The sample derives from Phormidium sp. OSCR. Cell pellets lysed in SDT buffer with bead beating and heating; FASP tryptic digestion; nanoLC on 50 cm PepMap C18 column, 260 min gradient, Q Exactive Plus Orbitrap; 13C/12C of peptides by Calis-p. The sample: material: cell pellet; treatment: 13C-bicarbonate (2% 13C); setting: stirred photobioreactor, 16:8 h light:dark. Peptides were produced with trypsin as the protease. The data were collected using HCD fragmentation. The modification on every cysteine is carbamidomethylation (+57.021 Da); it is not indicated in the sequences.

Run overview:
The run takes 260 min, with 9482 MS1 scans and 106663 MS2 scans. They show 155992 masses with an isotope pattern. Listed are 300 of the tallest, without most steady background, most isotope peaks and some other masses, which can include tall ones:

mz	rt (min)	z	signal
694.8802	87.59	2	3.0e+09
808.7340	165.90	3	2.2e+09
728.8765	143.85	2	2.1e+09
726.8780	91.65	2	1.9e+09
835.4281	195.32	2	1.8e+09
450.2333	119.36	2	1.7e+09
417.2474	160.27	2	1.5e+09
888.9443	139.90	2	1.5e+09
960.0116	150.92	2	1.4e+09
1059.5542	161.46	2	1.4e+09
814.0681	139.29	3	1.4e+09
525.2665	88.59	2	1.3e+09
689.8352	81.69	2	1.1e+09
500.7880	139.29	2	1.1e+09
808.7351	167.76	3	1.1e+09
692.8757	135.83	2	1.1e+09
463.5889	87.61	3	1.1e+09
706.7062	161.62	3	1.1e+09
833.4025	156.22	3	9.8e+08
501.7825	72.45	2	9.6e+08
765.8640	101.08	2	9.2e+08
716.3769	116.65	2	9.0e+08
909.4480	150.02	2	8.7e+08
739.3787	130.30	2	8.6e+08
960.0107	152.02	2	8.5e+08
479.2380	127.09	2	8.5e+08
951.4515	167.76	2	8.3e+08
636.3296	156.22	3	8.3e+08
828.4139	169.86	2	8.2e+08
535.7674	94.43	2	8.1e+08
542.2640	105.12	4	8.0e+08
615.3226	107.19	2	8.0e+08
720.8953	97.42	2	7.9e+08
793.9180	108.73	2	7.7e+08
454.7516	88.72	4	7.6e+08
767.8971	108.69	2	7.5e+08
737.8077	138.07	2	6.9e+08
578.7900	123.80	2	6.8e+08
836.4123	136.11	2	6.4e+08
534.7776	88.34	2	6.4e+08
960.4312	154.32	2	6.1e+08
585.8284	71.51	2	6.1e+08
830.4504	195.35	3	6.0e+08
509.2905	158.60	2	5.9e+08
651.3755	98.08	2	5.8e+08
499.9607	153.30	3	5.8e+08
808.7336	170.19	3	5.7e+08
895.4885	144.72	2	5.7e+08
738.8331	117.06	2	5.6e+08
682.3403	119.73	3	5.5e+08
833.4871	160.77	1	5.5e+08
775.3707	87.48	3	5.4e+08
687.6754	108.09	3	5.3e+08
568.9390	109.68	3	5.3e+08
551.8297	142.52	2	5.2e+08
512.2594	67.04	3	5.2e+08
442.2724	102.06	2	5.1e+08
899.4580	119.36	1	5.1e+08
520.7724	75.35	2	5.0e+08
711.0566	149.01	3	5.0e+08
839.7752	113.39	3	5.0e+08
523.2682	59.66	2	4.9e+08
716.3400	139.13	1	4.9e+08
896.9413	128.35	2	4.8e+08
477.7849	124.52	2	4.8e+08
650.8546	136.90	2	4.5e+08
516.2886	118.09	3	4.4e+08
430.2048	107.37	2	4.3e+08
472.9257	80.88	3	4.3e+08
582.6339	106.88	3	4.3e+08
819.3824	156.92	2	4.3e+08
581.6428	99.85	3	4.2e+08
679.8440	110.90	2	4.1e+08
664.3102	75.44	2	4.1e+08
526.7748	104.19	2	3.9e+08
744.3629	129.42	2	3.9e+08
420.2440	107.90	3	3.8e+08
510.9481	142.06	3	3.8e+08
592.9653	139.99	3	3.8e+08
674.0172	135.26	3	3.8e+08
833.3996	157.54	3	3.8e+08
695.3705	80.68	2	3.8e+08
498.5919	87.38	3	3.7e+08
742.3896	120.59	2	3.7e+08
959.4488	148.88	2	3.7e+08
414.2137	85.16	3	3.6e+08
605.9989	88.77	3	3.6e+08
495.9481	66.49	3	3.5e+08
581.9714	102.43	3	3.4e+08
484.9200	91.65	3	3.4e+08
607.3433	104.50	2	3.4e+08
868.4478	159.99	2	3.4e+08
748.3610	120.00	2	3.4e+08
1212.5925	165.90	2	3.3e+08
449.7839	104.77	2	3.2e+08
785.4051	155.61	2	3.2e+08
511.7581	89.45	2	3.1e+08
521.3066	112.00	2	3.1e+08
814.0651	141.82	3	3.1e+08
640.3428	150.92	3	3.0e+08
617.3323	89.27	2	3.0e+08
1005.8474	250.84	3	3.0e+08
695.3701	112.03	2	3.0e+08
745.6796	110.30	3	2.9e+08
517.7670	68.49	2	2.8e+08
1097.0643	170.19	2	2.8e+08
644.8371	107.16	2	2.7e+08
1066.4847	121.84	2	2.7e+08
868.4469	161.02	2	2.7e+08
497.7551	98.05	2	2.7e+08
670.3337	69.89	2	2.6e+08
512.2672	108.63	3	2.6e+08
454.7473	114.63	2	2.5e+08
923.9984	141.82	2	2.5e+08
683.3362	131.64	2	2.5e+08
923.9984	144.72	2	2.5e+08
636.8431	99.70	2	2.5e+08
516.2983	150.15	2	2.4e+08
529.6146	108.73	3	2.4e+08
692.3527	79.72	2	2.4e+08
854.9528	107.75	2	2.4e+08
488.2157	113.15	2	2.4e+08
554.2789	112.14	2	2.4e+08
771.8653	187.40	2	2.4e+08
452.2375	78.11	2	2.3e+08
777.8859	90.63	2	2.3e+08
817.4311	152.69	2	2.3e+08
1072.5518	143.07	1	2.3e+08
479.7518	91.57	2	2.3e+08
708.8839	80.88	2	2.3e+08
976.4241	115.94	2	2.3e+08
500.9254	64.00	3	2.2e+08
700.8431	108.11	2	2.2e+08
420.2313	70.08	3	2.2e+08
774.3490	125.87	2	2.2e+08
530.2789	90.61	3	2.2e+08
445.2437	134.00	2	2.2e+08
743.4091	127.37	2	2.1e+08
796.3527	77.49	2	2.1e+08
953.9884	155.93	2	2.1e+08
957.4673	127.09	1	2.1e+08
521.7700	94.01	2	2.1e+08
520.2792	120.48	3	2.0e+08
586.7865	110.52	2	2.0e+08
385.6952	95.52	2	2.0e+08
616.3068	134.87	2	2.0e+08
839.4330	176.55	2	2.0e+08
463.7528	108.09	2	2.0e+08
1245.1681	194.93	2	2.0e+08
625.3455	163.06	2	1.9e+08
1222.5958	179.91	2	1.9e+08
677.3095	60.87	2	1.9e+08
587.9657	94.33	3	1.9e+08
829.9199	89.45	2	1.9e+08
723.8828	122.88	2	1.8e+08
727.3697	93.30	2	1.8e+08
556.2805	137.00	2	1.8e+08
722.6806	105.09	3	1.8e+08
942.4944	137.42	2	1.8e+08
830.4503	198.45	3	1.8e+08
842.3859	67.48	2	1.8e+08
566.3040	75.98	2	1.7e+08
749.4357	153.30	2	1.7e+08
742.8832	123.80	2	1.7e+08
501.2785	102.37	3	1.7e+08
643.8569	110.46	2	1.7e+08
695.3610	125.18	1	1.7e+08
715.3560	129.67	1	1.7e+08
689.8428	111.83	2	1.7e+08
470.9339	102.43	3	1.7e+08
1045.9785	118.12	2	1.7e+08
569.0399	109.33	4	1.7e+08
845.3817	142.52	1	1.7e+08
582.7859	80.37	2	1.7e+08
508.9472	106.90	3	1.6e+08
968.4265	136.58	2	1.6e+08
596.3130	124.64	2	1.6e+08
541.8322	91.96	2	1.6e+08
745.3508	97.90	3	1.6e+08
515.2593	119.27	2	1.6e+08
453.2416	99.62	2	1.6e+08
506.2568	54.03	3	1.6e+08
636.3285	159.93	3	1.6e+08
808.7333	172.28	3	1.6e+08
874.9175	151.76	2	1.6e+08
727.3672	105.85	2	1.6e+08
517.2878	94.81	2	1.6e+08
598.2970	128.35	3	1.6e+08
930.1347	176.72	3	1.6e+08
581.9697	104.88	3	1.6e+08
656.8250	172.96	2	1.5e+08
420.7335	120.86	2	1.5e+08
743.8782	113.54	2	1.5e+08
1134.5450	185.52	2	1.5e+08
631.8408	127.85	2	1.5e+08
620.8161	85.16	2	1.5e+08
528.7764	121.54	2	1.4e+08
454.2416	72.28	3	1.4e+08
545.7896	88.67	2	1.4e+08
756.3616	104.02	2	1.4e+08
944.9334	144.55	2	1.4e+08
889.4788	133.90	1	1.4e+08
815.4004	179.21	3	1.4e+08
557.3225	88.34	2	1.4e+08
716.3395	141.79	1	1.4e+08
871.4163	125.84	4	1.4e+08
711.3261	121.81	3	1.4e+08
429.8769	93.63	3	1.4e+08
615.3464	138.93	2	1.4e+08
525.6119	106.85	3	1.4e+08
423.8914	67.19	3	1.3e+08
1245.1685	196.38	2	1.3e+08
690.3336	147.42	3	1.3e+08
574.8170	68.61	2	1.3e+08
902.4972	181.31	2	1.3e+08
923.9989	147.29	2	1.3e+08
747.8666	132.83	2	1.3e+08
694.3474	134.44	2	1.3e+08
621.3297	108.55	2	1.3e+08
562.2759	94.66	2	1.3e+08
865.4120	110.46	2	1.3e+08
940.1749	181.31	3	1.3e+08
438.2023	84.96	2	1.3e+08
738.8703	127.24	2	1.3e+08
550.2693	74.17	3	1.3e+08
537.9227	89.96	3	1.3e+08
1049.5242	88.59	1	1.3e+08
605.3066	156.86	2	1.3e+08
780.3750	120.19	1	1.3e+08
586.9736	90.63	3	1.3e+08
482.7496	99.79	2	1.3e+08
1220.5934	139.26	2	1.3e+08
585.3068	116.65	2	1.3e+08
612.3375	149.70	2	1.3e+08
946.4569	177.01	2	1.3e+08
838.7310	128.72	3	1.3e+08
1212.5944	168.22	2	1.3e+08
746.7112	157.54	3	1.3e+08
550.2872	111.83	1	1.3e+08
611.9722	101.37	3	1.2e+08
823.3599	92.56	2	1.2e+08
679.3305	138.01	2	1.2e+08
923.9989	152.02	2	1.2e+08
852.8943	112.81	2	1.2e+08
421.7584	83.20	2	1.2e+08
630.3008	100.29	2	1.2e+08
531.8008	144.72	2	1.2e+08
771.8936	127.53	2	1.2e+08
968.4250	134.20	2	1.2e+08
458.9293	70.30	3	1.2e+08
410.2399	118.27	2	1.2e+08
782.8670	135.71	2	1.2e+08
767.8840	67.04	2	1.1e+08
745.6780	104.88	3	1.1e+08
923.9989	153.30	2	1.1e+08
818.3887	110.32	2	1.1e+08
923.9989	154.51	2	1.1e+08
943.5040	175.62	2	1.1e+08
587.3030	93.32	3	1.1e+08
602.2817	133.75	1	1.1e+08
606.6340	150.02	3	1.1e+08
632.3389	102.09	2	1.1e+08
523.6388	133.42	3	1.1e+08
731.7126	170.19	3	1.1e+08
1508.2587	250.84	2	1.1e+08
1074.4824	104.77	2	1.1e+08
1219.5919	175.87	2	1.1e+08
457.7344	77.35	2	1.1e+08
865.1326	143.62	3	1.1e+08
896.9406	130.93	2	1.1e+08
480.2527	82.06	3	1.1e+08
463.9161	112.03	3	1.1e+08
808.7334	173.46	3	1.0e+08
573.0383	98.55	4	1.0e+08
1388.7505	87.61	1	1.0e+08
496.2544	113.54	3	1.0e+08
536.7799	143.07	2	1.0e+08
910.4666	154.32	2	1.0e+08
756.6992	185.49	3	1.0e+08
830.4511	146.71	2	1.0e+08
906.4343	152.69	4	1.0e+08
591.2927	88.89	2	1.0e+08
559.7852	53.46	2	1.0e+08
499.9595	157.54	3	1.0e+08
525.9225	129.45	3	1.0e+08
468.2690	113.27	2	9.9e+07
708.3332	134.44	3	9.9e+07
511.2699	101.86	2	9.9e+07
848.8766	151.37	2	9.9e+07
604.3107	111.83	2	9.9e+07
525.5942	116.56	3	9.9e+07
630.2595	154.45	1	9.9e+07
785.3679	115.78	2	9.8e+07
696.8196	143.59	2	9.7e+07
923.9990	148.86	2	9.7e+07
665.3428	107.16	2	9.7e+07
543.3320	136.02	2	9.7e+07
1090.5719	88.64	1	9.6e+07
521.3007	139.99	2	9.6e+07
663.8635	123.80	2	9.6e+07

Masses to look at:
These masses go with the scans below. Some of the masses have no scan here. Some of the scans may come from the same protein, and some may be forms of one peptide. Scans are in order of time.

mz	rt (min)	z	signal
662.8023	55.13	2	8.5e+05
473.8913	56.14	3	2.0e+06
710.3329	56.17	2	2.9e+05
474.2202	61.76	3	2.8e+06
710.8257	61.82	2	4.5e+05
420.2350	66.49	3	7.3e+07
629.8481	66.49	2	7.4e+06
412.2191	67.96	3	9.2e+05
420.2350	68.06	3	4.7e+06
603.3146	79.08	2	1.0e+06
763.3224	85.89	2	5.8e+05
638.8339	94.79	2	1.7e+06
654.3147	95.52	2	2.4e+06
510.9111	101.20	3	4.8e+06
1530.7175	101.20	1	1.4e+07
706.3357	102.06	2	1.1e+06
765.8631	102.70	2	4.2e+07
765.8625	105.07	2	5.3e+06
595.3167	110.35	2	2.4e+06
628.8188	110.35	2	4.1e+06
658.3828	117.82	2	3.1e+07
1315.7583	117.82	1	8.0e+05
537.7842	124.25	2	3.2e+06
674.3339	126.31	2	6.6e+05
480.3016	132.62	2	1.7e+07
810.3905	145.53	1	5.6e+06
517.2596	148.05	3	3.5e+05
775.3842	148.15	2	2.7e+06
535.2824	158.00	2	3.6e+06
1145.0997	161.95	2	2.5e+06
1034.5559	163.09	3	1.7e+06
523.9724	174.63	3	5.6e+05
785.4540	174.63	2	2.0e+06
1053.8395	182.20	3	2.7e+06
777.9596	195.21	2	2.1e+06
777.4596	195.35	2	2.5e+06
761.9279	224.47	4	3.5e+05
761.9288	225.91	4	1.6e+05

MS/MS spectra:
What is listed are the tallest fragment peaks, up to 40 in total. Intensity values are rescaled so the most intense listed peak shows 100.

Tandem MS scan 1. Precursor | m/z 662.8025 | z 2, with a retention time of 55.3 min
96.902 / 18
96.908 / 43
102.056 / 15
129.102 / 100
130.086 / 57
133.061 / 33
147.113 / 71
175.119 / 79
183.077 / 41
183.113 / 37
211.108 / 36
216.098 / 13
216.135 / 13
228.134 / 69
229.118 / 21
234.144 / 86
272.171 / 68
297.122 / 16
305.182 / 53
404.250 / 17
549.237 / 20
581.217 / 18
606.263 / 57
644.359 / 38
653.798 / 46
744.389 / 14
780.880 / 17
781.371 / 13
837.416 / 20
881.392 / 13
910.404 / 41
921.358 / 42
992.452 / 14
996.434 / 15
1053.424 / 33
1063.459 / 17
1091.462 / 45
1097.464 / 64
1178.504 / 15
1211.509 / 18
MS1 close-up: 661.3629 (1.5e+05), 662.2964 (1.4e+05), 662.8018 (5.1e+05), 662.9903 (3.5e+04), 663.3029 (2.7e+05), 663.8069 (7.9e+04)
Putative peptide: LNTDDNPEVASK plus a sodium ion in place of a proton (+21.982 Da), site not determined, probability 0.90
Interpreted peaks: 147.113 y1; 234.144 y2; 305.182 y3; 404.250 y4; 744.389 y7; 881.392 y8; 996.434 y9; 1097.464 y10; 549.237 y10(2+); 1211.509 y11; 606.263 y11(2+); 228.134 b2; 581.217 b5; 921.358 b8; 1091.462 b10; 1178.504 b11; 129.102 y1-H2O; 130.086 y1-NH3; 216.135 y2-H2O; 211.108 b2-NH3; 653.798 p-H2O(2+); 216.098 int. NT; 229.118 int. EV; 102.056 E immonium

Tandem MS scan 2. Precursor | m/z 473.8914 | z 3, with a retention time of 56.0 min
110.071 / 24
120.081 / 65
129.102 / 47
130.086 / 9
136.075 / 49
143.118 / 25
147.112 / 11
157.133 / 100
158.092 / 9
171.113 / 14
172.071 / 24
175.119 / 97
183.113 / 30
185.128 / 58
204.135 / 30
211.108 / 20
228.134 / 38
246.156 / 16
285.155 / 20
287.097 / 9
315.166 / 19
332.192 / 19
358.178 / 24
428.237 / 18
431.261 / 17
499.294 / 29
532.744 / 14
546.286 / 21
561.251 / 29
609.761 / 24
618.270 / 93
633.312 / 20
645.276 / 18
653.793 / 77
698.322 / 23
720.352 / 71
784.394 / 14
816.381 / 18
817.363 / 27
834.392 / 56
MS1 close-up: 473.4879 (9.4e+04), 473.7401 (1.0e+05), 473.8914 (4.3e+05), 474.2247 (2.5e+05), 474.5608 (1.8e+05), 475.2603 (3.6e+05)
Putative peptide: IANGDFSPGDRDR, probability 0.99
Interpreted peaks: 175.119 y1; 358.178 y6(2+); 532.744 y9(2+); 561.251 y10(2+); 618.270 y11(2+); 653.793 y12(2+); 185.128 b2; 158.092 y1-NH3; 428.237 y3-H2O; 698.322 y6-NH3; 609.761 y11-NH3(2+); 645.276 y12-NH3(2+); 157.133 a2; 172.071 int. NG; 287.097 int. NGD; 120.081 F immonium

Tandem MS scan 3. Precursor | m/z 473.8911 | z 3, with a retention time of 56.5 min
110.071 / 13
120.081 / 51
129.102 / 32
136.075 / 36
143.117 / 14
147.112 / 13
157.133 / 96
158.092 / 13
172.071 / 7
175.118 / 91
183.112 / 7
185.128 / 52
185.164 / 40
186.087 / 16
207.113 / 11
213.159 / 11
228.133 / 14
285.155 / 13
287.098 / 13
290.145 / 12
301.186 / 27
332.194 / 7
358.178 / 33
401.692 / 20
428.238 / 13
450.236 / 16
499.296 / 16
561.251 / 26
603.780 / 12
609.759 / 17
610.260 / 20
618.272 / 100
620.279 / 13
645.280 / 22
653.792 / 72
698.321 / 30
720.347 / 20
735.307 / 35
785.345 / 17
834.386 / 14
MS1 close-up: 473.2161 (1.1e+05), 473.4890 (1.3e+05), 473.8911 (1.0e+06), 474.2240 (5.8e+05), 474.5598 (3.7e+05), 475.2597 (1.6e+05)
Same precursor as scan 2. The peaks in common include that scan's b2, y1, y6(2+), y10(2+), y11(2+) and y12(2+).
Putative peptide: IANGDFSPGDRDR, probability 0.99
Interpreted peaks: 175.118 y1; 290.145 y2; 358.178 y6(2+); 401.692 y7(2+); 561.251 y10(2+); 618.272 y11(2+); 653.792 y12(2+); 185.128 b2; 158.092 y1-NH3; 428.238 y3-H2O; 698.321 y6-NH3; 609.759 y11-NH3(2+); 645.280 y12-NH3(2+); 785.345 b8-NH3; 157.133 a2; 172.071 int. NG; 186.087 int. AN; 287.098 int. NGD; 120.081 F immonium; 610.260 y11-NH3(2+)+i

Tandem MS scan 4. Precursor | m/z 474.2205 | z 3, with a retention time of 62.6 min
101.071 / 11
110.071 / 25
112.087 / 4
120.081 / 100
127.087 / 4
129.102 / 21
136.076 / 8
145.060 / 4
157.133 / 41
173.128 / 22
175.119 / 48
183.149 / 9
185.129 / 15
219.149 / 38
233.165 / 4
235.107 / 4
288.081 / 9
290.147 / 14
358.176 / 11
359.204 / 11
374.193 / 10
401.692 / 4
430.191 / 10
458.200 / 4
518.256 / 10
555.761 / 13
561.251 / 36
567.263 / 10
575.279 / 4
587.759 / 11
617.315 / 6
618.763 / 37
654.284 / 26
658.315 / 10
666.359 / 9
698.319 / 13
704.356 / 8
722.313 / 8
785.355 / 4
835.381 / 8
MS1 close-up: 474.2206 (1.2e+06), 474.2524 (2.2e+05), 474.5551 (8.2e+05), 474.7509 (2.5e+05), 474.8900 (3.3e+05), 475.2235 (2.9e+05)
Compared with scan 2, the neutral mass is about 0.99 Da heavier. The peaks in common include scan 2's b2, y1, y6(2+) and y10(2+). Moved by the same mass, divided by the ion's charge: scan 2's y11(2+) to 618.763, y12(2+) to 654.284.
Putative peptide: IAN(deam)GDFSPGDRDR, probability 0.99
Interpreted peaks: 175.119 y1; 290.147 y2; 358.176 y6(2+); 401.692 y7(2+); 561.251 y10(2+); 618.763 y11(2+); 654.284 y12(2+); 185.129 b2; 698.319 y6-NH3; 785.355 b8-H2O; 157.133 a2; 235.107 int. FS; 288.081 int. N(deam)GD; 112.087 R-NH3 immonium; 120.081 F immonium

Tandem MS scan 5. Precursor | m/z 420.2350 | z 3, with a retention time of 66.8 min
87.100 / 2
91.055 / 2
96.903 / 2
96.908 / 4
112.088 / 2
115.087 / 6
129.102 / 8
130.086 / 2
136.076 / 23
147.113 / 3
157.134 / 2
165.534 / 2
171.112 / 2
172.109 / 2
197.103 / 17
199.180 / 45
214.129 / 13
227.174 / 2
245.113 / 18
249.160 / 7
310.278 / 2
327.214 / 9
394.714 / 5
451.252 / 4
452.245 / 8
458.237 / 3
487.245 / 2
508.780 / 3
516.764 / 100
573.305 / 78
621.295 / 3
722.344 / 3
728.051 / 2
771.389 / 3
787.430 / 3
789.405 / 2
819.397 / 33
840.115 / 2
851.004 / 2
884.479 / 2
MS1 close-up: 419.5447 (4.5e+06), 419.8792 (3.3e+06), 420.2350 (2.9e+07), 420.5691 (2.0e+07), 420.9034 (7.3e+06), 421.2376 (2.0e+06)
Putative peptide: LLGRPTYGRPE, probability 0.99
Interpreted peaks: 245.113 y2; 458.237 y4; 621.295 y5; 722.344 y6; 819.397 y7; 516.764 y9(2+); 573.305 y10(2+); 227.174 b2; 199.180 a2; 171.112 int. LG; 214.129 int. GR; 327.214 int. LGR; 112.088 R-NH3 immonium; 136.076 Y immonium

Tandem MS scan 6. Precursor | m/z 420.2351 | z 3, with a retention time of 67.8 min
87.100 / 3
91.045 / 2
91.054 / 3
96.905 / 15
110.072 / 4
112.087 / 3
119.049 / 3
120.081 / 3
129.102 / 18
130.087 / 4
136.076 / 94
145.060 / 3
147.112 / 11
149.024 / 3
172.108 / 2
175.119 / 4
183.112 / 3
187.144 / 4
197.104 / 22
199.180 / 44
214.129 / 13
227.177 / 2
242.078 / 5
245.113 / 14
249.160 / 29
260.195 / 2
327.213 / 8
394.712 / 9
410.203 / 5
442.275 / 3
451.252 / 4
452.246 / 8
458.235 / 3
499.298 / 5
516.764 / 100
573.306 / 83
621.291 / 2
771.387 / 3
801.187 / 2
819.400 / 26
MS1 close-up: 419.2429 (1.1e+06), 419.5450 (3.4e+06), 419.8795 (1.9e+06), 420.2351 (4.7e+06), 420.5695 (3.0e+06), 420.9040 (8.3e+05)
Same precursor as scan 5. Recurring here: scan 5's b2, y2, y4, y7, y9(2+) and y10(2+).
Putative peptide: LLGRPTYGRPE, probability 0.99
Interpreted peaks: 245.113 y2; 458.235 y4; 819.400 y7; 410.203 y7(2+); 516.764 y9(2+); 573.306 y10(2+); 227.177 b2; 199.180 a2; 214.129 int. GR; 327.213 int. LGR; 112.087 R-NH3 immonium; 136.076 Y immonium

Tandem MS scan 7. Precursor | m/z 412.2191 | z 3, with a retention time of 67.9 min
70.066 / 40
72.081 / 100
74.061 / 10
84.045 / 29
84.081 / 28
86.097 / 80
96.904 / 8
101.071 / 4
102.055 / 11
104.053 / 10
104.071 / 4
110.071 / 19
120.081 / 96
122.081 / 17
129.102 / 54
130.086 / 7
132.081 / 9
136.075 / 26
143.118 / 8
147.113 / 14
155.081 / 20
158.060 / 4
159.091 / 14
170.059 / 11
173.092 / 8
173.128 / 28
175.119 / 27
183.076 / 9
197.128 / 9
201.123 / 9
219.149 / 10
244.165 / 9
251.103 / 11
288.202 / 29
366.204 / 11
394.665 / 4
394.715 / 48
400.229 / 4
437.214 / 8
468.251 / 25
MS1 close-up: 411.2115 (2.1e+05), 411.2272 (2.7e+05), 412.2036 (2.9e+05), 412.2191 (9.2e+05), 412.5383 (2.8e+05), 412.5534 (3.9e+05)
Putative peptide: EAVFGGEKEIR, probability 0.70 / EAVFGGEKELR, probability 0.25
The I/L forms fit the peaks equally well.
Interpreted peaks under the best match: 175.119 y1; 288.202 y2; 366.204 y6(2+); 394.715 y7(2+); 468.251 y8(2+); 183.076 b2-H2O; 102.055 a1; 173.092 a2; 72.081 V immonium; 84.045 E-H2O immonium; 84.081 K-NH3 immonium; 86.097 L/I immonium; 120.081 F immonium

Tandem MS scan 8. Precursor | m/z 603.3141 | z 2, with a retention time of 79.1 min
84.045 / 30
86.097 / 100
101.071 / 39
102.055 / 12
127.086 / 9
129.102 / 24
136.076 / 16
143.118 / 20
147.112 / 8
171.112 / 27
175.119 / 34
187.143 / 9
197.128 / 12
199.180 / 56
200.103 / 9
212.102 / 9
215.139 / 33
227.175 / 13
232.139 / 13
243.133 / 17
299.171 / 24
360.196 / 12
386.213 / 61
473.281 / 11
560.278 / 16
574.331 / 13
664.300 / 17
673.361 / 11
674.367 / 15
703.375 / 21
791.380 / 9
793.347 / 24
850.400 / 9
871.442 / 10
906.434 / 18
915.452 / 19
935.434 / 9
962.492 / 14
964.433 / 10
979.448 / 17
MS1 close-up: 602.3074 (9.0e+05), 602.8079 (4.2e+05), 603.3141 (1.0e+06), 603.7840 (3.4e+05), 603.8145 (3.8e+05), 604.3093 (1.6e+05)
Putative peptide: LIEM(ox)ETLQGR, probability 0.99
Interpreted peaks: 175.119 y1; 232.139 y2; 360.196 y3; 473.281 y4; 574.331 y5; 703.375 y6; 850.400 y7; 979.448 y8; 227.175 b2; 915.452 y8-CH4SO; 199.180 a2; 299.171 int. LQG; 84.045 E-H2O immonium; 86.097 L/I immonium; 101.071 Q immonium; 102.055 E immonium

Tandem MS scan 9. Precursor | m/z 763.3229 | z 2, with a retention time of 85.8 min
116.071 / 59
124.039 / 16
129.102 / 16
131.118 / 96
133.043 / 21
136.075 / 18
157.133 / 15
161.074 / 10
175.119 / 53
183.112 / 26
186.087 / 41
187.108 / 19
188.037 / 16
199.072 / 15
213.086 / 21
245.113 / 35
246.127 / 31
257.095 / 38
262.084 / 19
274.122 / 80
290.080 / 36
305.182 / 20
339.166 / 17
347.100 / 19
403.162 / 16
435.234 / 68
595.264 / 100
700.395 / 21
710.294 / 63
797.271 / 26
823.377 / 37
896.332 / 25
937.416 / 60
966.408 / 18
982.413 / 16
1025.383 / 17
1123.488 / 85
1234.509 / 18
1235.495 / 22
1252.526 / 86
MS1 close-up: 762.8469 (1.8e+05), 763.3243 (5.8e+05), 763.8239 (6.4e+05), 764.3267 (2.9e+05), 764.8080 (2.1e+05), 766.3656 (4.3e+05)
Putative peptide: LCEGENLDCPYR, probability 0.99
Interpreted peaks: 175.119 y1; 435.234 y3; 595.264 y4; 710.294 y5; 823.377 y6; 937.416 y7; 1123.488 y9; 1252.526 y10; 274.122 b2; 403.162 b3; 1234.509 y10-H2O; 1235.495 y10-NH3; 246.127 a2; 262.084 int. CE-CO; 290.080 int. CE; 347.100 int. CEG; 133.043 C(cam) immonium; 136.075 Y immonium

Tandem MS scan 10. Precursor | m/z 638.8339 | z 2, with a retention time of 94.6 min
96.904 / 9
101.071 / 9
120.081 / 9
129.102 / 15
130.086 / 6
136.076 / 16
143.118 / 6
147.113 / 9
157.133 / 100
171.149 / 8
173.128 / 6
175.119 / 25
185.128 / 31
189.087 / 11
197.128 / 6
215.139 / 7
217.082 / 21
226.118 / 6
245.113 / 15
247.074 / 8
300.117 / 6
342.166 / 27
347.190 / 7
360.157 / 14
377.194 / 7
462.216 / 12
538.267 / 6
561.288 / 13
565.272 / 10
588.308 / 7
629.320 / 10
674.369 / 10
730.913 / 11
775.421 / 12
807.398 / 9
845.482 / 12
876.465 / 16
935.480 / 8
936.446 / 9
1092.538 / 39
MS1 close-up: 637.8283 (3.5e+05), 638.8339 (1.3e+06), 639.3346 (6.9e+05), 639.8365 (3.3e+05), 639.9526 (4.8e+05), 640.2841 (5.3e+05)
Putative peptide: AISETTLVDAEK, probability 0.99
Interpreted peaks: 147.113 y1; 347.190 y3; 462.216 y4; 561.288 y5; 674.369 y6; 775.421 y7; 876.465 y8; 1092.538 y10; 185.128 b2; 129.102 y1-H2O; 130.086 y1-NH3; 538.267 y10-NH3(2+); 157.133 a2; 189.087 int. SE-CO; 197.128 int. TL-H2O; 215.139 int. TL; 217.082 int. SE

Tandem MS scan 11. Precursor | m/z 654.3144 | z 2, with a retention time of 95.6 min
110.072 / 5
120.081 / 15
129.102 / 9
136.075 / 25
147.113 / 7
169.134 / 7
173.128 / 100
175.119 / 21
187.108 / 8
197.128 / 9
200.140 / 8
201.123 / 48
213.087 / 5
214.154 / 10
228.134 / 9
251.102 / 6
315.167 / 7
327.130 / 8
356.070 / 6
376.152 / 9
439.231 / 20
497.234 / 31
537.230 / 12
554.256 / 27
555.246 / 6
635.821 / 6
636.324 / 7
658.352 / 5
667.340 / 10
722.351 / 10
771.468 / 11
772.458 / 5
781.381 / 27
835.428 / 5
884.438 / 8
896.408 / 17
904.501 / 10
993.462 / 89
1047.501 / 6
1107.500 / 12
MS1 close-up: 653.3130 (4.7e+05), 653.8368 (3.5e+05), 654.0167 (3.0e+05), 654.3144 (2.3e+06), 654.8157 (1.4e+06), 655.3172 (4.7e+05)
Putative peptide: no peptide assigned

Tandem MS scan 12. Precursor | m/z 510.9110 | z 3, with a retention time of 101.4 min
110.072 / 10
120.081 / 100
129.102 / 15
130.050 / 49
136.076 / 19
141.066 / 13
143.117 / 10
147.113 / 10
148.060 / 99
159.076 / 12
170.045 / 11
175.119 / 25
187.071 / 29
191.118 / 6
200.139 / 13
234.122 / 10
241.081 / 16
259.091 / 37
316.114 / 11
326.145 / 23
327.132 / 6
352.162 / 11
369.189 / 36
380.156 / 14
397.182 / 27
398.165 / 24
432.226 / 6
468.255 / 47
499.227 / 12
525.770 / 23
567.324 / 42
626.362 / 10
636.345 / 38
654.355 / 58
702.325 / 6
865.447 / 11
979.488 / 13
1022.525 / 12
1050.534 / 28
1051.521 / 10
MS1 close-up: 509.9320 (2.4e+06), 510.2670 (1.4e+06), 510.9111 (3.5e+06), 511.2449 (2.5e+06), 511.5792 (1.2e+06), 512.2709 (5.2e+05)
Putative peptide: RPDVVSPGGNAFGEE, probability 0.99
Interpreted peaks: 148.060 y1; 369.189 b3; 468.255 b4; 567.324 b5; 654.355 b6; 865.447 b9; 979.488 b10; 1050.534 b11; 525.770 b11(2+); 130.050 y1-H2O; 259.091 y2-H2O; 316.114 y3-H2O; 352.162 b3-NH3; 636.345 b6-H2O; 626.362 a6; 159.076 int. GE-CO; 187.071 int. GE; 326.145 int. PGGN; 397.182 int. PGGNA; 120.081 F immonium

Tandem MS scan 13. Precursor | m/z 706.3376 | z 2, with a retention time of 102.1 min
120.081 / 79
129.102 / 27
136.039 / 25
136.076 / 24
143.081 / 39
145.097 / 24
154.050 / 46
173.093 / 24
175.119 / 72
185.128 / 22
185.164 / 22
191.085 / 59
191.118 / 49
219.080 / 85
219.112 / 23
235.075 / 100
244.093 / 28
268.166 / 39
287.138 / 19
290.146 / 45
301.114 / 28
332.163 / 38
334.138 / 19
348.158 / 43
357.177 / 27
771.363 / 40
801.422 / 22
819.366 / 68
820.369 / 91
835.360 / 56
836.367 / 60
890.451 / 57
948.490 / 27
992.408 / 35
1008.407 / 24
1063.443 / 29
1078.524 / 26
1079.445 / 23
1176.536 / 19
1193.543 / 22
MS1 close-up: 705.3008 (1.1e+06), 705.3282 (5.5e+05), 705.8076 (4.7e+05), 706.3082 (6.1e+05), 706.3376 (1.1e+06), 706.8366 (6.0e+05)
Putative peptide: no confident match

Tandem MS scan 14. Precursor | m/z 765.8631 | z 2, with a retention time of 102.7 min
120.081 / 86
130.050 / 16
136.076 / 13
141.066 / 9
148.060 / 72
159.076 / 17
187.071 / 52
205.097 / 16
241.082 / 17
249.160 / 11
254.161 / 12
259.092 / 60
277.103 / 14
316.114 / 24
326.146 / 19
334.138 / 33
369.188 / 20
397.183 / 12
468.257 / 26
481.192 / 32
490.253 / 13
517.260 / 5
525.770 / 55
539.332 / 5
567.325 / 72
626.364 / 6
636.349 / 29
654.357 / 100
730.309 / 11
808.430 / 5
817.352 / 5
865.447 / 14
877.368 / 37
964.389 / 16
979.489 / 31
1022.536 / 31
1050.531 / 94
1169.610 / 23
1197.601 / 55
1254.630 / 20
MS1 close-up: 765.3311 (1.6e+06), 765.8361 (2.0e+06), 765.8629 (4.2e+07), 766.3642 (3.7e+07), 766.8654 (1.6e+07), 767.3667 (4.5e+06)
The same neutral mass as scan 12, at another charge. The peaks in common include that scan's b4, b5, b6, b9, b10, b11, b11(2+) and y1.
Putative peptide: RPDVVSPGGNAFGEE, probability 0.99
Interpreted peaks: 148.060 y1; 277.103 y2; 481.192 y4; 877.368 y9; 254.161 b2; 369.188 b3; 468.257 b4; 567.325 b5; 654.357 b6; 808.430 b8; 865.447 b9; 979.489 b10; 490.253 b10(2+); 1050.531 b11; 525.770 b11(2+); 1197.601 b12; 1254.630 b13; 130.050 y1-H2O; 259.092 y2-H2O; 316.114 y3-H2O; 636.349 b6-H2O; 517.260 b11-NH3(2+); 539.332 a5; 626.364 a6; 1022.536 a11; 1169.610 a12; 159.076 int. GE-CO; 187.071 int. GE; 205.097 int. FG; 326.146 int. PGGN; 334.138 int. FGE; 397.183 int. PGGNA; 120.081 F immonium

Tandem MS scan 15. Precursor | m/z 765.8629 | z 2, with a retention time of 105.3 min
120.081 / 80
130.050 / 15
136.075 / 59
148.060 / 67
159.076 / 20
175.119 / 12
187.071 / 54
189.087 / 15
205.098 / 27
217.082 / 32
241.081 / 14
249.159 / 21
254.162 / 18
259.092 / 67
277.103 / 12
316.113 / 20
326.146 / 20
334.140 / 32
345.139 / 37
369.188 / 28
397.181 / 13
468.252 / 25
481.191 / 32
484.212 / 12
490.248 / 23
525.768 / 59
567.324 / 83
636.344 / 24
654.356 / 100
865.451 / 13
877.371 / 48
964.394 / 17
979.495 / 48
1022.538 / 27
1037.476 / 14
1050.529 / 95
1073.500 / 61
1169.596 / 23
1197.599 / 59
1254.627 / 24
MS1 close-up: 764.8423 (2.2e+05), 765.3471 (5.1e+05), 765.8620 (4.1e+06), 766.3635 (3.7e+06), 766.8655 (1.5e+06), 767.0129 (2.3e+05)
Same neutral mass as scan 12, in a different charge state, but 4 min later. Shared peaks include scan 12's b4, b5, b6, b9, b10, b11, b11(2+) and y1.
Putative peptide: RPDVVSPGGNAFGEE, probability 0.99
Interpreted peaks: 148.060 y1; 277.103 y2; 481.191 y4; 877.371 y9; 964.394 y10; 254.162 b2; 369.188 b3; 468.252 b4; 567.324 b5; 654.356 b6; 865.451 b9; 979.495 b10; 490.248 b10(2+); 1050.529 b11; 525.768 b11(2+); 1197.599 b12; 1254.627 b13; 130.050 y1-H2O; 259.092 y2-H2O; 316.113 y3-H2O; 636.344 b6-H2O; 1022.538 a11; 159.076 int. GE-CO; 187.071 int. GE; 205.098 int. FG; 326.146 int. PGGN; 334.140 int. FGE; 397.181 int. PGGNA; 120.081 F immonium

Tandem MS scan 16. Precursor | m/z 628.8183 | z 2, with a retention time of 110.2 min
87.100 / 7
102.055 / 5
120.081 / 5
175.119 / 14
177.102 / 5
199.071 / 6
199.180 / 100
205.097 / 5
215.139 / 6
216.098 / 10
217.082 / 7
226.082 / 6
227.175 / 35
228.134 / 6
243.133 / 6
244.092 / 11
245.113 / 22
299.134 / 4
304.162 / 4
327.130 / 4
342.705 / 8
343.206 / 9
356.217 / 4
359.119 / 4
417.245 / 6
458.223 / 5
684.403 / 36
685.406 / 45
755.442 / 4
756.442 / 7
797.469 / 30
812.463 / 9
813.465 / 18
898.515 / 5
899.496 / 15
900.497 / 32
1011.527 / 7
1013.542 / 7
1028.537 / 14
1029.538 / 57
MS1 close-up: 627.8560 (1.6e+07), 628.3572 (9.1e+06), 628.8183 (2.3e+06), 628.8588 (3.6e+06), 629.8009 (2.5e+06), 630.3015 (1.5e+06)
Putative peptide: NEDTPAPIIMR, probability 0.90
Interpreted peaks: 175.119 y1; 797.469 y7; 898.515 y8; 1013.542 y9; 244.092 b2; 359.119 b3; 226.082 b2-H2O; 216.098 a2; 102.055 E immonium
Probable co-eluting peptide: LIESGAPGIIER, charge 2, m/z 627.86; its peaks: 227.175 b2; 304.162 y2; 356.217 b3; 417.245 y3; 684.403 y6; 755.442 y7; 812.463 y8; 899.496 y9; 1028.537 y10

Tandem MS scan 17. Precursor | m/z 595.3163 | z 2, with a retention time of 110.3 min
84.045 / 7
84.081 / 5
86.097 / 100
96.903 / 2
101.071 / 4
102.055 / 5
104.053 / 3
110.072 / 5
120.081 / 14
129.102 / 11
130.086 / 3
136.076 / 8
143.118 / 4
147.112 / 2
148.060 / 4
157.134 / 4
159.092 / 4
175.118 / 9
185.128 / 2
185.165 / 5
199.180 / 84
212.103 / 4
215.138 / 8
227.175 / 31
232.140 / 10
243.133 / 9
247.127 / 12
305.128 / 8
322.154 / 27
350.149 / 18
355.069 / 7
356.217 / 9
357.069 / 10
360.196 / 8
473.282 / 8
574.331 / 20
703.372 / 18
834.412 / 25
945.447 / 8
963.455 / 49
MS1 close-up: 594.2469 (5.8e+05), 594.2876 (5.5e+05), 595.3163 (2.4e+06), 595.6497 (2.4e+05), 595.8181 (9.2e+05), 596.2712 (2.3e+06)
Against scan 8, the neutral mass is about 16.00 Da lighter. The peaks in common include scan 8's b2, y1, y2, y3, y4, y5 and y6. Shifted by that mass: that scan's y7 to 834.412, y8 to 963.455.
Putative peptide: LIEMETLQGR, probability 0.99
Interpreted peaks: 175.118 y1; 232.140 y2; 360.196 y3; 473.282 y4; 574.331 y5; 703.372 y6; 834.412 y7; 963.455 y8; 227.175 b2; 356.217 b3; 945.447 y8-H2O; 199.180 a2; 215.138 int. TL; 243.133 int. IE; 84.045 E-H2O immonium; 86.097 L/I immonium; 101.071 Q immonium; 102.055 E immonium; 104.053 M immonium

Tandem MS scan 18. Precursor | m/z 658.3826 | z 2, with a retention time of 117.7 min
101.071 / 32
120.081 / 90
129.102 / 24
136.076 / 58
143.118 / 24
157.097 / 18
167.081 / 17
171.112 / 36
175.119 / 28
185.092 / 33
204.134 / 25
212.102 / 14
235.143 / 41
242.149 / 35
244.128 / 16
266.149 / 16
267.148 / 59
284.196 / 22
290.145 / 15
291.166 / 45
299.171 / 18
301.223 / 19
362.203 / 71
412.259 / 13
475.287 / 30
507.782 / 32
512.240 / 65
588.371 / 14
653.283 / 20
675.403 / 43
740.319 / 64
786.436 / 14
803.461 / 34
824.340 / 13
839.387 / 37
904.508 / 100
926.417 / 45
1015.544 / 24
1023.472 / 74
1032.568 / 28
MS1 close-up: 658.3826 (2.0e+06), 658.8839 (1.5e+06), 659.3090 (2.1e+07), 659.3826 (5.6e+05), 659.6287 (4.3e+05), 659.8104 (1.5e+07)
Putative peptide: LGLQTQSLIASGK, probability 0.99
Interpreted peaks: 204.134 y2; 291.166 y3; 362.203 y4; 475.287 y5; 588.371 y6; 675.403 y7; 803.461 y8; 904.508 y9; 1032.568 y10; 171.112 b2; 284.196 b3; 412.259 b4; 129.102 y1-H2O; 786.436 y8-NH3; 1015.544 y10-NH3; 507.782 y10-H2O(2+); 143.118 a2; 299.171 int. GLQ; 101.071 Q immonium

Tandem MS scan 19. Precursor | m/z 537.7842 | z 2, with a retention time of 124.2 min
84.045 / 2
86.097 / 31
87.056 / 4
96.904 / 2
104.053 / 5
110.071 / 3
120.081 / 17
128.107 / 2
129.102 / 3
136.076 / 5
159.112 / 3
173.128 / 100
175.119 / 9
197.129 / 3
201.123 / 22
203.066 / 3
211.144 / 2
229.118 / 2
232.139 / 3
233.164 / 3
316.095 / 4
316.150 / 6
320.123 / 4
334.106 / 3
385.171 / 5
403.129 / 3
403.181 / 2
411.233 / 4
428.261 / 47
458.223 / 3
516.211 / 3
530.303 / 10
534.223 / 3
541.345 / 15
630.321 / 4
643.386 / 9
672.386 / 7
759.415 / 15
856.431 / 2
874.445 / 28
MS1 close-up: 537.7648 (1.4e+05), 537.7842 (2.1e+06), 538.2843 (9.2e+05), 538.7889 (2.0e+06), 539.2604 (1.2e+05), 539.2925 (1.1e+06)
Putative peptide: SIDAM(ox)IPVGR, probability 0.99
Interpreted peaks: 175.119 y1; 232.139 y2; 428.261 y4; 541.345 y5; 759.415 y7; 874.445 y8; 201.123 b2; 316.150 b3; 534.223 b5; 411.233 y4-NH3; 856.431 y8-H2O; 516.211 b5-H2O; 173.128 a2; 197.129 int. PV; 211.144 int. IP; 229.118 int. ID; 334.106 int. DAM(ox); 86.097 L/I immonium; 104.053 M immonium

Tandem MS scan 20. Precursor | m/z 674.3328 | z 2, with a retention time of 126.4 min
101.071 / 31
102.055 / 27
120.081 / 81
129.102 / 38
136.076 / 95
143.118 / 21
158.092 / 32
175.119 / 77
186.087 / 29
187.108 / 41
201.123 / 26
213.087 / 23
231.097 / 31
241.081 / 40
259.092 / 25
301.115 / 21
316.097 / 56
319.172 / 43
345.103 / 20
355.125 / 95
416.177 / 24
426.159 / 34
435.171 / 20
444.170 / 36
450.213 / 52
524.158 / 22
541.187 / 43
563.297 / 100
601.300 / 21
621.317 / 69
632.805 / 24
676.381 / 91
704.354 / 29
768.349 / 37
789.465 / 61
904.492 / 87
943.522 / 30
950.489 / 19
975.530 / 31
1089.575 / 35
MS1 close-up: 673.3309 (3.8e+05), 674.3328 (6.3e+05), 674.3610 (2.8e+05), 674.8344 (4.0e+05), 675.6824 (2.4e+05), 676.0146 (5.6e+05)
Putative peptide: EENADLIIMGSR, probability 0.99
Interpreted peaks: 175.119 y1; 319.172 y3; 450.213 y4; 563.297 y5; 676.381 y6; 789.465 y7; 904.492 y8; 975.530 y9; 1089.575 y10; 259.092 b2; 444.170 b4; 158.092 y1-NH3; 601.300 y11-NH3(2+); 241.081 b2-H2O; 355.125 b3-H2O; 426.159 b4-H2O; 541.187 b5-H2O; 102.055 a1; 231.097 a2; 416.177 a4; 186.087 int. NA; 301.115 int. NAD

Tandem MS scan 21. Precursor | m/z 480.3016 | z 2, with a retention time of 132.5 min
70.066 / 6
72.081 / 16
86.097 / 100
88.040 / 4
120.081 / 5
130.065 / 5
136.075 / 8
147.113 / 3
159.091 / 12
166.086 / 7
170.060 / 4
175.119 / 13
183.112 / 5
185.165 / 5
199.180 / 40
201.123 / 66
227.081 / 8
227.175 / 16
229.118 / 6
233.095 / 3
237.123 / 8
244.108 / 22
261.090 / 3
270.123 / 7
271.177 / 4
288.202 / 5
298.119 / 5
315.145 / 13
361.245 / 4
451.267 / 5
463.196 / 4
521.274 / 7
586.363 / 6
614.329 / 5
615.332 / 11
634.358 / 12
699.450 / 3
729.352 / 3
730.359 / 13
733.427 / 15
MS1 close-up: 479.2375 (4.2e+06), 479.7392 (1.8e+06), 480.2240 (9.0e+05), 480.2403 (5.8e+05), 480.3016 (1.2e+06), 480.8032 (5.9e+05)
Putative peptide: LLVLCTLK, probability 0.98
Interpreted peaks: 147.113 y1; 361.245 y3; 521.274 y4; 634.358 y5; 733.427 y6; 227.175 b2; 199.180 a2; 72.081 V immonium; 86.097 L/I immonium

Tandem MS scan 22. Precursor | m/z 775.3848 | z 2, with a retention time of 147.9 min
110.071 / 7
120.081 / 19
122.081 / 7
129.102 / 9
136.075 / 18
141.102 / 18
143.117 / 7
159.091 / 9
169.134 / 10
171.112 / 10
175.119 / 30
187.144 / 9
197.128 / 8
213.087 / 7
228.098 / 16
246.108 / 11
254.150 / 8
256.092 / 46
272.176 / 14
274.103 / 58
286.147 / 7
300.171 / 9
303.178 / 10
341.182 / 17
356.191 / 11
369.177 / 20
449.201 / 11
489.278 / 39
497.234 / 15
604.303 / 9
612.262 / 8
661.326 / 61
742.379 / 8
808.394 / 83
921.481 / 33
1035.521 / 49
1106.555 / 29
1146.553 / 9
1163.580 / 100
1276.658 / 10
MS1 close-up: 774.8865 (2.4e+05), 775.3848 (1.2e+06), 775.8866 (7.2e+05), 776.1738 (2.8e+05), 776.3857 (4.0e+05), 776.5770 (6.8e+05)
Putative peptide: DGTIGANLFGDSVQR, probability 0.99
Interpreted peaks: 175.119 y1; 303.178 y2; 489.278 y4; 604.303 y5; 661.326 y6; 808.394 y7; 921.481 y8; 1035.521 y9; 1106.555 y10; 1163.580 y11; 1276.658 y12; 274.103 b3; 742.379 b8; 286.147 y2-NH3; 1146.553 y11-NH3; 256.092 b3-H2O; 369.177 b4-H2O; 497.234 b6-H2O; 612.262 b7-NH3; 246.108 a3; 143.117 int. IG-CO; 171.112 int. IG; 356.191 int. IGAN; 120.081 F immonium

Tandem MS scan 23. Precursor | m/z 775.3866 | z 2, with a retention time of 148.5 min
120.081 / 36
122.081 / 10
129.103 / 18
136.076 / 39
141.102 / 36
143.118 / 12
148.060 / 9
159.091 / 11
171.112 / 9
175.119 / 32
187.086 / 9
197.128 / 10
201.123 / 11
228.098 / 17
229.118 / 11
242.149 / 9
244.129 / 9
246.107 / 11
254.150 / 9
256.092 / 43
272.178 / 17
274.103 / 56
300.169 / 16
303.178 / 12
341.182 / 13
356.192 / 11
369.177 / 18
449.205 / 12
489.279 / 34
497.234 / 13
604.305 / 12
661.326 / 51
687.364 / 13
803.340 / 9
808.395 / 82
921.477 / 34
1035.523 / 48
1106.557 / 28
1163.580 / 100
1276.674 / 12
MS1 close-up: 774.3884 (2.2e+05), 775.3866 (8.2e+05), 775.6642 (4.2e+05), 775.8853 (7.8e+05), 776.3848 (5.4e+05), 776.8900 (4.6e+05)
Same precursor as scan 22. Shared peaks include that scan's y5, y6, y7, y8, y9, y10, y11 and y12.
Putative peptide: DGTIGANLFGDSVQR, probability 0.99
Interpreted peaks: 175.119 y1; 303.178 y2; 489.279 y4; 604.305 y5; 661.326 y6; 808.395 y7; 921.477 y8; 1035.523 y9; 1106.557 y10; 1163.580 y11; 1276.674 y12; 274.103 b3; 256.092 b3-H2O; 369.177 b4-H2O; 497.234 b6-H2O; 246.107 a3; 143.118 int. IG-CO; 171.112 int. IG; 242.149 int. IGA; 356.192 int. IGAN; 120.081 F immonium

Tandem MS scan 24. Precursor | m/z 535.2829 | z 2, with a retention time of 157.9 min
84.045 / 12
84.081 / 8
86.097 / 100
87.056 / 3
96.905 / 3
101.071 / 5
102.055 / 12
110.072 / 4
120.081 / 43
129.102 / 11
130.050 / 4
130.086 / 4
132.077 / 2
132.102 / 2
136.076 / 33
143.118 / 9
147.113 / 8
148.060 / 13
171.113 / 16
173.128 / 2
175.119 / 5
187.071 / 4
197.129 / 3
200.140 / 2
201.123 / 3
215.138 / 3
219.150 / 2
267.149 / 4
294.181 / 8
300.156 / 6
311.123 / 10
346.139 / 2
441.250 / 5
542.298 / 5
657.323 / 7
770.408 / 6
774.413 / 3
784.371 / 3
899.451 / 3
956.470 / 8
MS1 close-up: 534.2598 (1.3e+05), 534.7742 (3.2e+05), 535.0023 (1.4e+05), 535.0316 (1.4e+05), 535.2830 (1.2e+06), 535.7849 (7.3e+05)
Putative peptide: LGELDTFFK, probability 0.99
Interpreted peaks: 147.113 y1; 294.181 y2; 441.250 y3; 542.298 y4; 657.323 y5; 770.408 y6; 899.451 y7; 956.470 y8; 171.113 b2; 300.156 b3; 129.102 y1-H2O; 130.086 y1-NH3; 143.118 a2; 187.071 int. GE; 84.045 E-H2O immonium; 84.081 K-NH3 immonium; 86.097 L/I immonium; 102.055 E immonium; 120.081 F immonium

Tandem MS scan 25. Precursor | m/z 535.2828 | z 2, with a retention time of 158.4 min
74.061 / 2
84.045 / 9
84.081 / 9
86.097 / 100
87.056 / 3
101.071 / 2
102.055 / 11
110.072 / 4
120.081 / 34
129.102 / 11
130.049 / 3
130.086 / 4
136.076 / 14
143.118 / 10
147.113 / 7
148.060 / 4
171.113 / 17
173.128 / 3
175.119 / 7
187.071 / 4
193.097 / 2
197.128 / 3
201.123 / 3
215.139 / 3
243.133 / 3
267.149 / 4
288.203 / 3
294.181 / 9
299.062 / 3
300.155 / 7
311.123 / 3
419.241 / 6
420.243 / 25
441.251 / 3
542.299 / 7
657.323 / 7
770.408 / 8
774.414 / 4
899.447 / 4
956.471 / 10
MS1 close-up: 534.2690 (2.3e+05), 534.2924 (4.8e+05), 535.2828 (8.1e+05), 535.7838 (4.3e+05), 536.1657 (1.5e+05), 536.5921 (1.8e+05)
The same precursor as scan 24. Recurring here: scan 24's y1, y2, y3, y4, y5, y6, y7 and y8.
Putative peptide: LGELDTFFK, probability 0.99
Interpreted peaks: 147.113 y1; 294.181 y2; 441.251 y3; 542.299 y4; 657.323 y5; 770.408 y6; 899.447 y7; 956.471 y8; 171.113 b2; 300.155 b3; 129.102 y1-H2O; 130.086 y1-NH3; 143.118 a2; 187.071 int. GE; 215.139 int. EL-CO; 243.133 int. EL; 74.061 T immonium; 84.045 E-H2O immonium; 84.081 K-NH3 immonium; 86.097 L/I immonium; 102.055 E immonium; 120.081 F immonium

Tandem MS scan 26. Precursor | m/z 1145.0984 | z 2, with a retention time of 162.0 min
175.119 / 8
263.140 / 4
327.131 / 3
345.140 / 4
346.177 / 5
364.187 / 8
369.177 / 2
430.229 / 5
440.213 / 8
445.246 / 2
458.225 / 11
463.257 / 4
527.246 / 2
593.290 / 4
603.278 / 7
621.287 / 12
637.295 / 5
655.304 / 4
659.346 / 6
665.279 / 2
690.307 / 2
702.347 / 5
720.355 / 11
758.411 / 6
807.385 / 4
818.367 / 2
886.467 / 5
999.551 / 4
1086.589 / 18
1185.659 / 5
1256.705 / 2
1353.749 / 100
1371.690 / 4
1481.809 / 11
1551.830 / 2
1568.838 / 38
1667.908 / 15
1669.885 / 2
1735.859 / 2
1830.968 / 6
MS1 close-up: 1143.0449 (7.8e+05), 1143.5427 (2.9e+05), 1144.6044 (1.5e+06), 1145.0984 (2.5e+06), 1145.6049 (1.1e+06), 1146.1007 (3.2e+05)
Putative peptide: AADSLYVSQPAVSLQVQNLER via the M+1 peak, probability 0.99
Interpreted peaks: 175.119 y1; 659.346 y5; 758.411 y6; 886.467 y7; 999.551 y8; 1086.589 y9; 1185.659 y10; 1256.705 y11; 1353.749 y12; 1481.809 y13; 1568.838 y14; 1667.908 y15; 1830.968 y16; 345.140 b4; 458.225 b5; 621.287 b6; 720.355 b7; 807.385 b8; 327.131 b4-H2O; 440.213 b5-H2O; 603.278 b6-H2O; 702.347 b7-H2O; 430.229 a5; 593.290 a6; 263.140 int. YV; 346.177 int. SLY-H2O; 364.187 int. SLY; 463.257 int. SLYV

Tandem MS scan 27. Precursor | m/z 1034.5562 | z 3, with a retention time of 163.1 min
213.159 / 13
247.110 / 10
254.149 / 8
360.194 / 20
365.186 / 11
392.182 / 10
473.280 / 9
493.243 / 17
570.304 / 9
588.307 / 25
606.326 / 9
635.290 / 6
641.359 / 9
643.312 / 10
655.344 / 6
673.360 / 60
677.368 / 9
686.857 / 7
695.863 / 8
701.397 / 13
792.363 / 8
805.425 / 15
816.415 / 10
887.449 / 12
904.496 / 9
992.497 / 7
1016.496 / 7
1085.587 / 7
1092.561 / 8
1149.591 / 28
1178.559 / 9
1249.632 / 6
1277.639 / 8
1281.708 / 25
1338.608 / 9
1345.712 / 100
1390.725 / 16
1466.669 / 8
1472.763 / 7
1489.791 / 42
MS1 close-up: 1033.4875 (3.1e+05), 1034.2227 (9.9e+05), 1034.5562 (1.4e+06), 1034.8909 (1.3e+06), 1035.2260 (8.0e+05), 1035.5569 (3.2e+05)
Putative peptide: unassigned

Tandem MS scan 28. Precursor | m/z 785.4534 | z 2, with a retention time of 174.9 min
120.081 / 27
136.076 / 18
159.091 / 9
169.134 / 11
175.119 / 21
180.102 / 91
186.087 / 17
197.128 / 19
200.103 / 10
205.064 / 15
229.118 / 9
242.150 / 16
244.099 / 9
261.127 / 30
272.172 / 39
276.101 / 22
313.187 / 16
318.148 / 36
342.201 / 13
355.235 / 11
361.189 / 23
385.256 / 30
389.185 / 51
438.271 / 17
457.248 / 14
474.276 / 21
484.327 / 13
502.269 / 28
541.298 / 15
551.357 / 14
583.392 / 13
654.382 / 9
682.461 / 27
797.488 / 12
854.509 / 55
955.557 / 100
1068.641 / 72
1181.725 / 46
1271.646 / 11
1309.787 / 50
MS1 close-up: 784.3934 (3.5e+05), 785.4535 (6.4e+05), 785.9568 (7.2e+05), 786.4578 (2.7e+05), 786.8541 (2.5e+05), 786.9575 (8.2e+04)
Putative peptide: LM(ox)GALLTGDVVVLPR, probability 0.99
Interpreted peaks: 175.119 y1; 272.172 y2; 385.256 y3; 484.327 y4; 583.392 y5; 682.461 y6; 797.488 y7; 854.509 y8; 955.557 y9; 1068.641 y10; 1181.725 y11; 1309.787 y13; 261.127 b2; 318.148 b3; 389.185 b4; 502.269 b5; 197.128 b2-CH4SO; 438.271 b5-CH4SO; 551.357 b6-CH4SO; 361.189 a4; 474.276 a5; 205.064 int. M(ox)G; 242.150 int. GAL; 276.101 int. M(ox)GA; 355.235 int. GALL

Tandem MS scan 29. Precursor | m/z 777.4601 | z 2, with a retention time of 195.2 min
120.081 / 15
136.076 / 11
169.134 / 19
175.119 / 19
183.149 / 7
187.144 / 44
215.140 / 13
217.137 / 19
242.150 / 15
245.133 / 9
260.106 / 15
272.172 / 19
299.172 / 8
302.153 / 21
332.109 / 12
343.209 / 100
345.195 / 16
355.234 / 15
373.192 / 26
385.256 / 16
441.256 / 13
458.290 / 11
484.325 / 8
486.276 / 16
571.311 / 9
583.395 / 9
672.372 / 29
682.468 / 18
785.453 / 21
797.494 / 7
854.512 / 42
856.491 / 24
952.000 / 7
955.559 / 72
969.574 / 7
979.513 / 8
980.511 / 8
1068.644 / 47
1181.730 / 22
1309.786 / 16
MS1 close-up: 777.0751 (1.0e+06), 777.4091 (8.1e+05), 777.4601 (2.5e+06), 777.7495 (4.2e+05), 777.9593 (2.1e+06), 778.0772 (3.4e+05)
Against scan 28, the neutral mass is about 15.99 Da lighter. Recurring here: that scan's y5, y6, y7, y8, y9, y10, y11 and y13. Shifted by that mass: that scan's b2 to 245.133, b3 to 302.153, b4 to 373.192, b5 to 486.276.
Putative peptide: LMGALLTGDVVVLPR, probability 0.99
Interpreted peaks: 175.119 y1; 272.172 y2; 385.256 y3; 484.325 y4; 583.395 y5; 682.468 y6; 797.494 y7; 854.512 y8; 955.559 y9; 1068.644 y10; 1181.730 y11; 1309.786 y13; 245.133 b2; 302.153 b3; 373.192 b4; 486.276 b5; 217.137 a2; 345.195 a4; 187.144 int. LT-CO; 215.140 int. LT; 242.150 int. GAL; 260.106 int. MGA; 355.234 int. GALL

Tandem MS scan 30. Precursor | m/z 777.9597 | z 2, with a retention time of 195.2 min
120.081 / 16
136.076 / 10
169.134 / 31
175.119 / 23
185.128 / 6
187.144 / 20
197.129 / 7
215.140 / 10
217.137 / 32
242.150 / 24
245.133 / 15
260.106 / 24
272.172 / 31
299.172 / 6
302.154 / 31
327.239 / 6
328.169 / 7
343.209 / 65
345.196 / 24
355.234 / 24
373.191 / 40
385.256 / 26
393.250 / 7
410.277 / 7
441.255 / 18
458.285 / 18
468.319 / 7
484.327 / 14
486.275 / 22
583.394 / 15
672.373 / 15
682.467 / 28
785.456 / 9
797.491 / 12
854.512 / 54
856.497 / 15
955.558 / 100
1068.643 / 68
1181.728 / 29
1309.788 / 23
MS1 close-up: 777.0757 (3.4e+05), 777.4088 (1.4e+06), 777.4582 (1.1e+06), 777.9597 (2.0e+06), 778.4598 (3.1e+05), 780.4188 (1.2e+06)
Putative peptide: LMGALLTGDVVVLPR via the M+1 peak, probability 0.99
Interpreted peaks: 175.119 y1; 272.172 y2; 385.256 y3; 484.327 y4; 583.394 y5; 682.467 y6; 797.491 y7; 854.512 y8; 955.558 y9; 1068.643 y10; 1181.728 y11; 1309.788 y13; 245.133 b2; 302.154 b3; 373.191 b4; 486.275 b5; 217.137 a2; 345.196 a4; 185.128 int. AL; 187.144 int. LT-CO; 197.129 int. LT-H2O; 215.140 int. LT; 242.150 int. GAL; 260.106 int. MGA; 355.234 int. GALL

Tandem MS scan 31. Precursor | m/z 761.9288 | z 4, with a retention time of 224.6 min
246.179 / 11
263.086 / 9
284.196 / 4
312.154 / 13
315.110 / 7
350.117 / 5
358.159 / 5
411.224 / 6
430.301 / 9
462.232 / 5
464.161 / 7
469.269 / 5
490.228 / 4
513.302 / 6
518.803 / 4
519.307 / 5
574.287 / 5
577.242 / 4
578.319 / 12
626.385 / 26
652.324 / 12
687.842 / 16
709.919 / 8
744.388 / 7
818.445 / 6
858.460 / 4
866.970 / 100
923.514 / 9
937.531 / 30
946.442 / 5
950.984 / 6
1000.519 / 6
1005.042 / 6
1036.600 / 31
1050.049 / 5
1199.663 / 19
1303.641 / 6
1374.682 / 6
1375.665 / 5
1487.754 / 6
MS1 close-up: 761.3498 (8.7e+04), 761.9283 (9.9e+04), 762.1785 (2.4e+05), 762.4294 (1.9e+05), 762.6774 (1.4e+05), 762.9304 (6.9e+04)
Putative peptide: GVDKLIPVDVYIPGCPPRPEAIIDAIVK, probability 0.90
Interpreted peaks: 246.179 y2; 430.301 y4; 709.919 y13(2+); 818.445 y15(2+); 866.970 y16(2+); 578.319 y16(3+); 923.514 y17(2+); 1005.042 y18(2+); 513.302 b5; 626.385 b6; 937.531 b9; 469.269 b9(2+); 1036.600 b10; 518.803 b10(2+); 1199.663 b11; 858.460 y16-NH3(2+); 284.196 int. AIV; 312.154 int. PVD; 315.110 int. PGC; 411.224 int. PVDV; 574.287 int. PVDVY; 519.307 b10(2+)+i

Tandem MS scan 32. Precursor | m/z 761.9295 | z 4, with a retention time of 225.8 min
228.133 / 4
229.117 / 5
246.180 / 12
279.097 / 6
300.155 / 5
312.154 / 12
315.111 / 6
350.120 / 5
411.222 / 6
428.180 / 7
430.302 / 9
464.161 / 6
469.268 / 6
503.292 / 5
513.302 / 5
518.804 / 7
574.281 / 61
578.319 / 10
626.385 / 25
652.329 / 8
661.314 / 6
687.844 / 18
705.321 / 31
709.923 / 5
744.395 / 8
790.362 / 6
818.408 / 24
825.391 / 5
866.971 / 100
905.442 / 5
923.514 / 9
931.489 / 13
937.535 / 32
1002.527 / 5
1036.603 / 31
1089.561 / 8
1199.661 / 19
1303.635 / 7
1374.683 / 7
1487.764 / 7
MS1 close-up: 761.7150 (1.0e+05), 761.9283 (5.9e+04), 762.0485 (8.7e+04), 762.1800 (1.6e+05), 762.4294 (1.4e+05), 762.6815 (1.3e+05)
Same precursor as scan 31. Shared peaks include that scan's b10(2+), b11, y2, y4, y13(2+), y16(2+), y16(3+) and y17(2+).
Putative peptide: GVDKLIPVDVYIPGCPPRPEAIIDAIVK, probability 0.90
Interpreted peaks: 246.180 y2; 430.302 y4; 709.923 y13(2+); 866.971 y16(2+); 578.319 y16(3+); 923.514 y17(2+); 513.302 b5; 626.385 b6; 937.535 b9; 469.268 b9(2+); 1036.603 b10; 518.804 b10(2+); 1199.661 b11; 229.117 int. ID; 300.155 int. IDA; 312.154 int. PVD; 315.111 int. PGC; 411.222 int. PVDV; 574.281 int. PVDVY

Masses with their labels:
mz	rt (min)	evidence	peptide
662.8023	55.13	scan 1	LNTDDNPEVASK with a sodium ion in place of a proton (+21.982 Da) (unlocalised)
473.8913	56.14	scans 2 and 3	IANGDFSPGDRDR
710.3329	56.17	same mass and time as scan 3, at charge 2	IANGDFSPGDRDR
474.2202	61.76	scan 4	IAN(deam)GDFSPGDRDR
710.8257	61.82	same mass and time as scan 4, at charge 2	IAN(deam)GDFSPGDRDR
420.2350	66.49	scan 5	LLGRPTYGRPE
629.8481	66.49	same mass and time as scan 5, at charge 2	LLGRPTYGRPE
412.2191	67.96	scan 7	EAVFGGEKEIR (I or L uncertain)
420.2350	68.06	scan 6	LLGRPTYGRPE
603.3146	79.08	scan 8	LIEM(ox)ETLQGR
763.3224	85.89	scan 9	LCEGENLDCPYR
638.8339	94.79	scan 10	AISETTLVDAEK
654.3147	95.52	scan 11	unknown
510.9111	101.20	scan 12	RPDVVSPGGNAFGEE
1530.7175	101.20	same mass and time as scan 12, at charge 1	RPDVVSPGGNAFGEE
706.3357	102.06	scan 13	unknown
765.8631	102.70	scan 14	RPDVVSPGGNAFGEE
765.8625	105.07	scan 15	RPDVVSPGGNAFGEE
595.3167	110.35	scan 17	LIEMETLQGR
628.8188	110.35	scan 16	NEDTPAPIIMR
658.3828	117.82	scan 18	LGLQTQSLIASGK
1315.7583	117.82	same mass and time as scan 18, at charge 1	LGLQTQSLIASGK
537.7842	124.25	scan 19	SIDAM(ox)IPVGR
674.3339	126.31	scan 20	EENADLIIMGSR
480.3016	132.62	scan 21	LLVLCTLK
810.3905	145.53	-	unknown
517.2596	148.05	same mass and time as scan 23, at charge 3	DGTIGANLFGDSVQR
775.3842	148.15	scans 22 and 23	DGTIGANLFGDSVQR
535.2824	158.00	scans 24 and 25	LGELDTFFK
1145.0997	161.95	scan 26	AADSLYVSQPAVSLQVQNLER via the M+1 peak
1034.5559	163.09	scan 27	unknown
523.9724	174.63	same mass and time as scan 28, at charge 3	LM(ox)GALLTGDVVVLPR
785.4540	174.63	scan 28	LM(ox)GALLTGDVVVLPR
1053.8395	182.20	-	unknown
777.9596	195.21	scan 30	LMGALLTGDVVVLPR via the M+1 peak
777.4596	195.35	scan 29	LMGALLTGDVVVLPR
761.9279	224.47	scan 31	GVDKLIPVDVYIPGCPPRPEAIIDAIVK
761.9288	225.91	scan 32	GVDKLIPVDVYIPGCPPRPEAIIDAIVK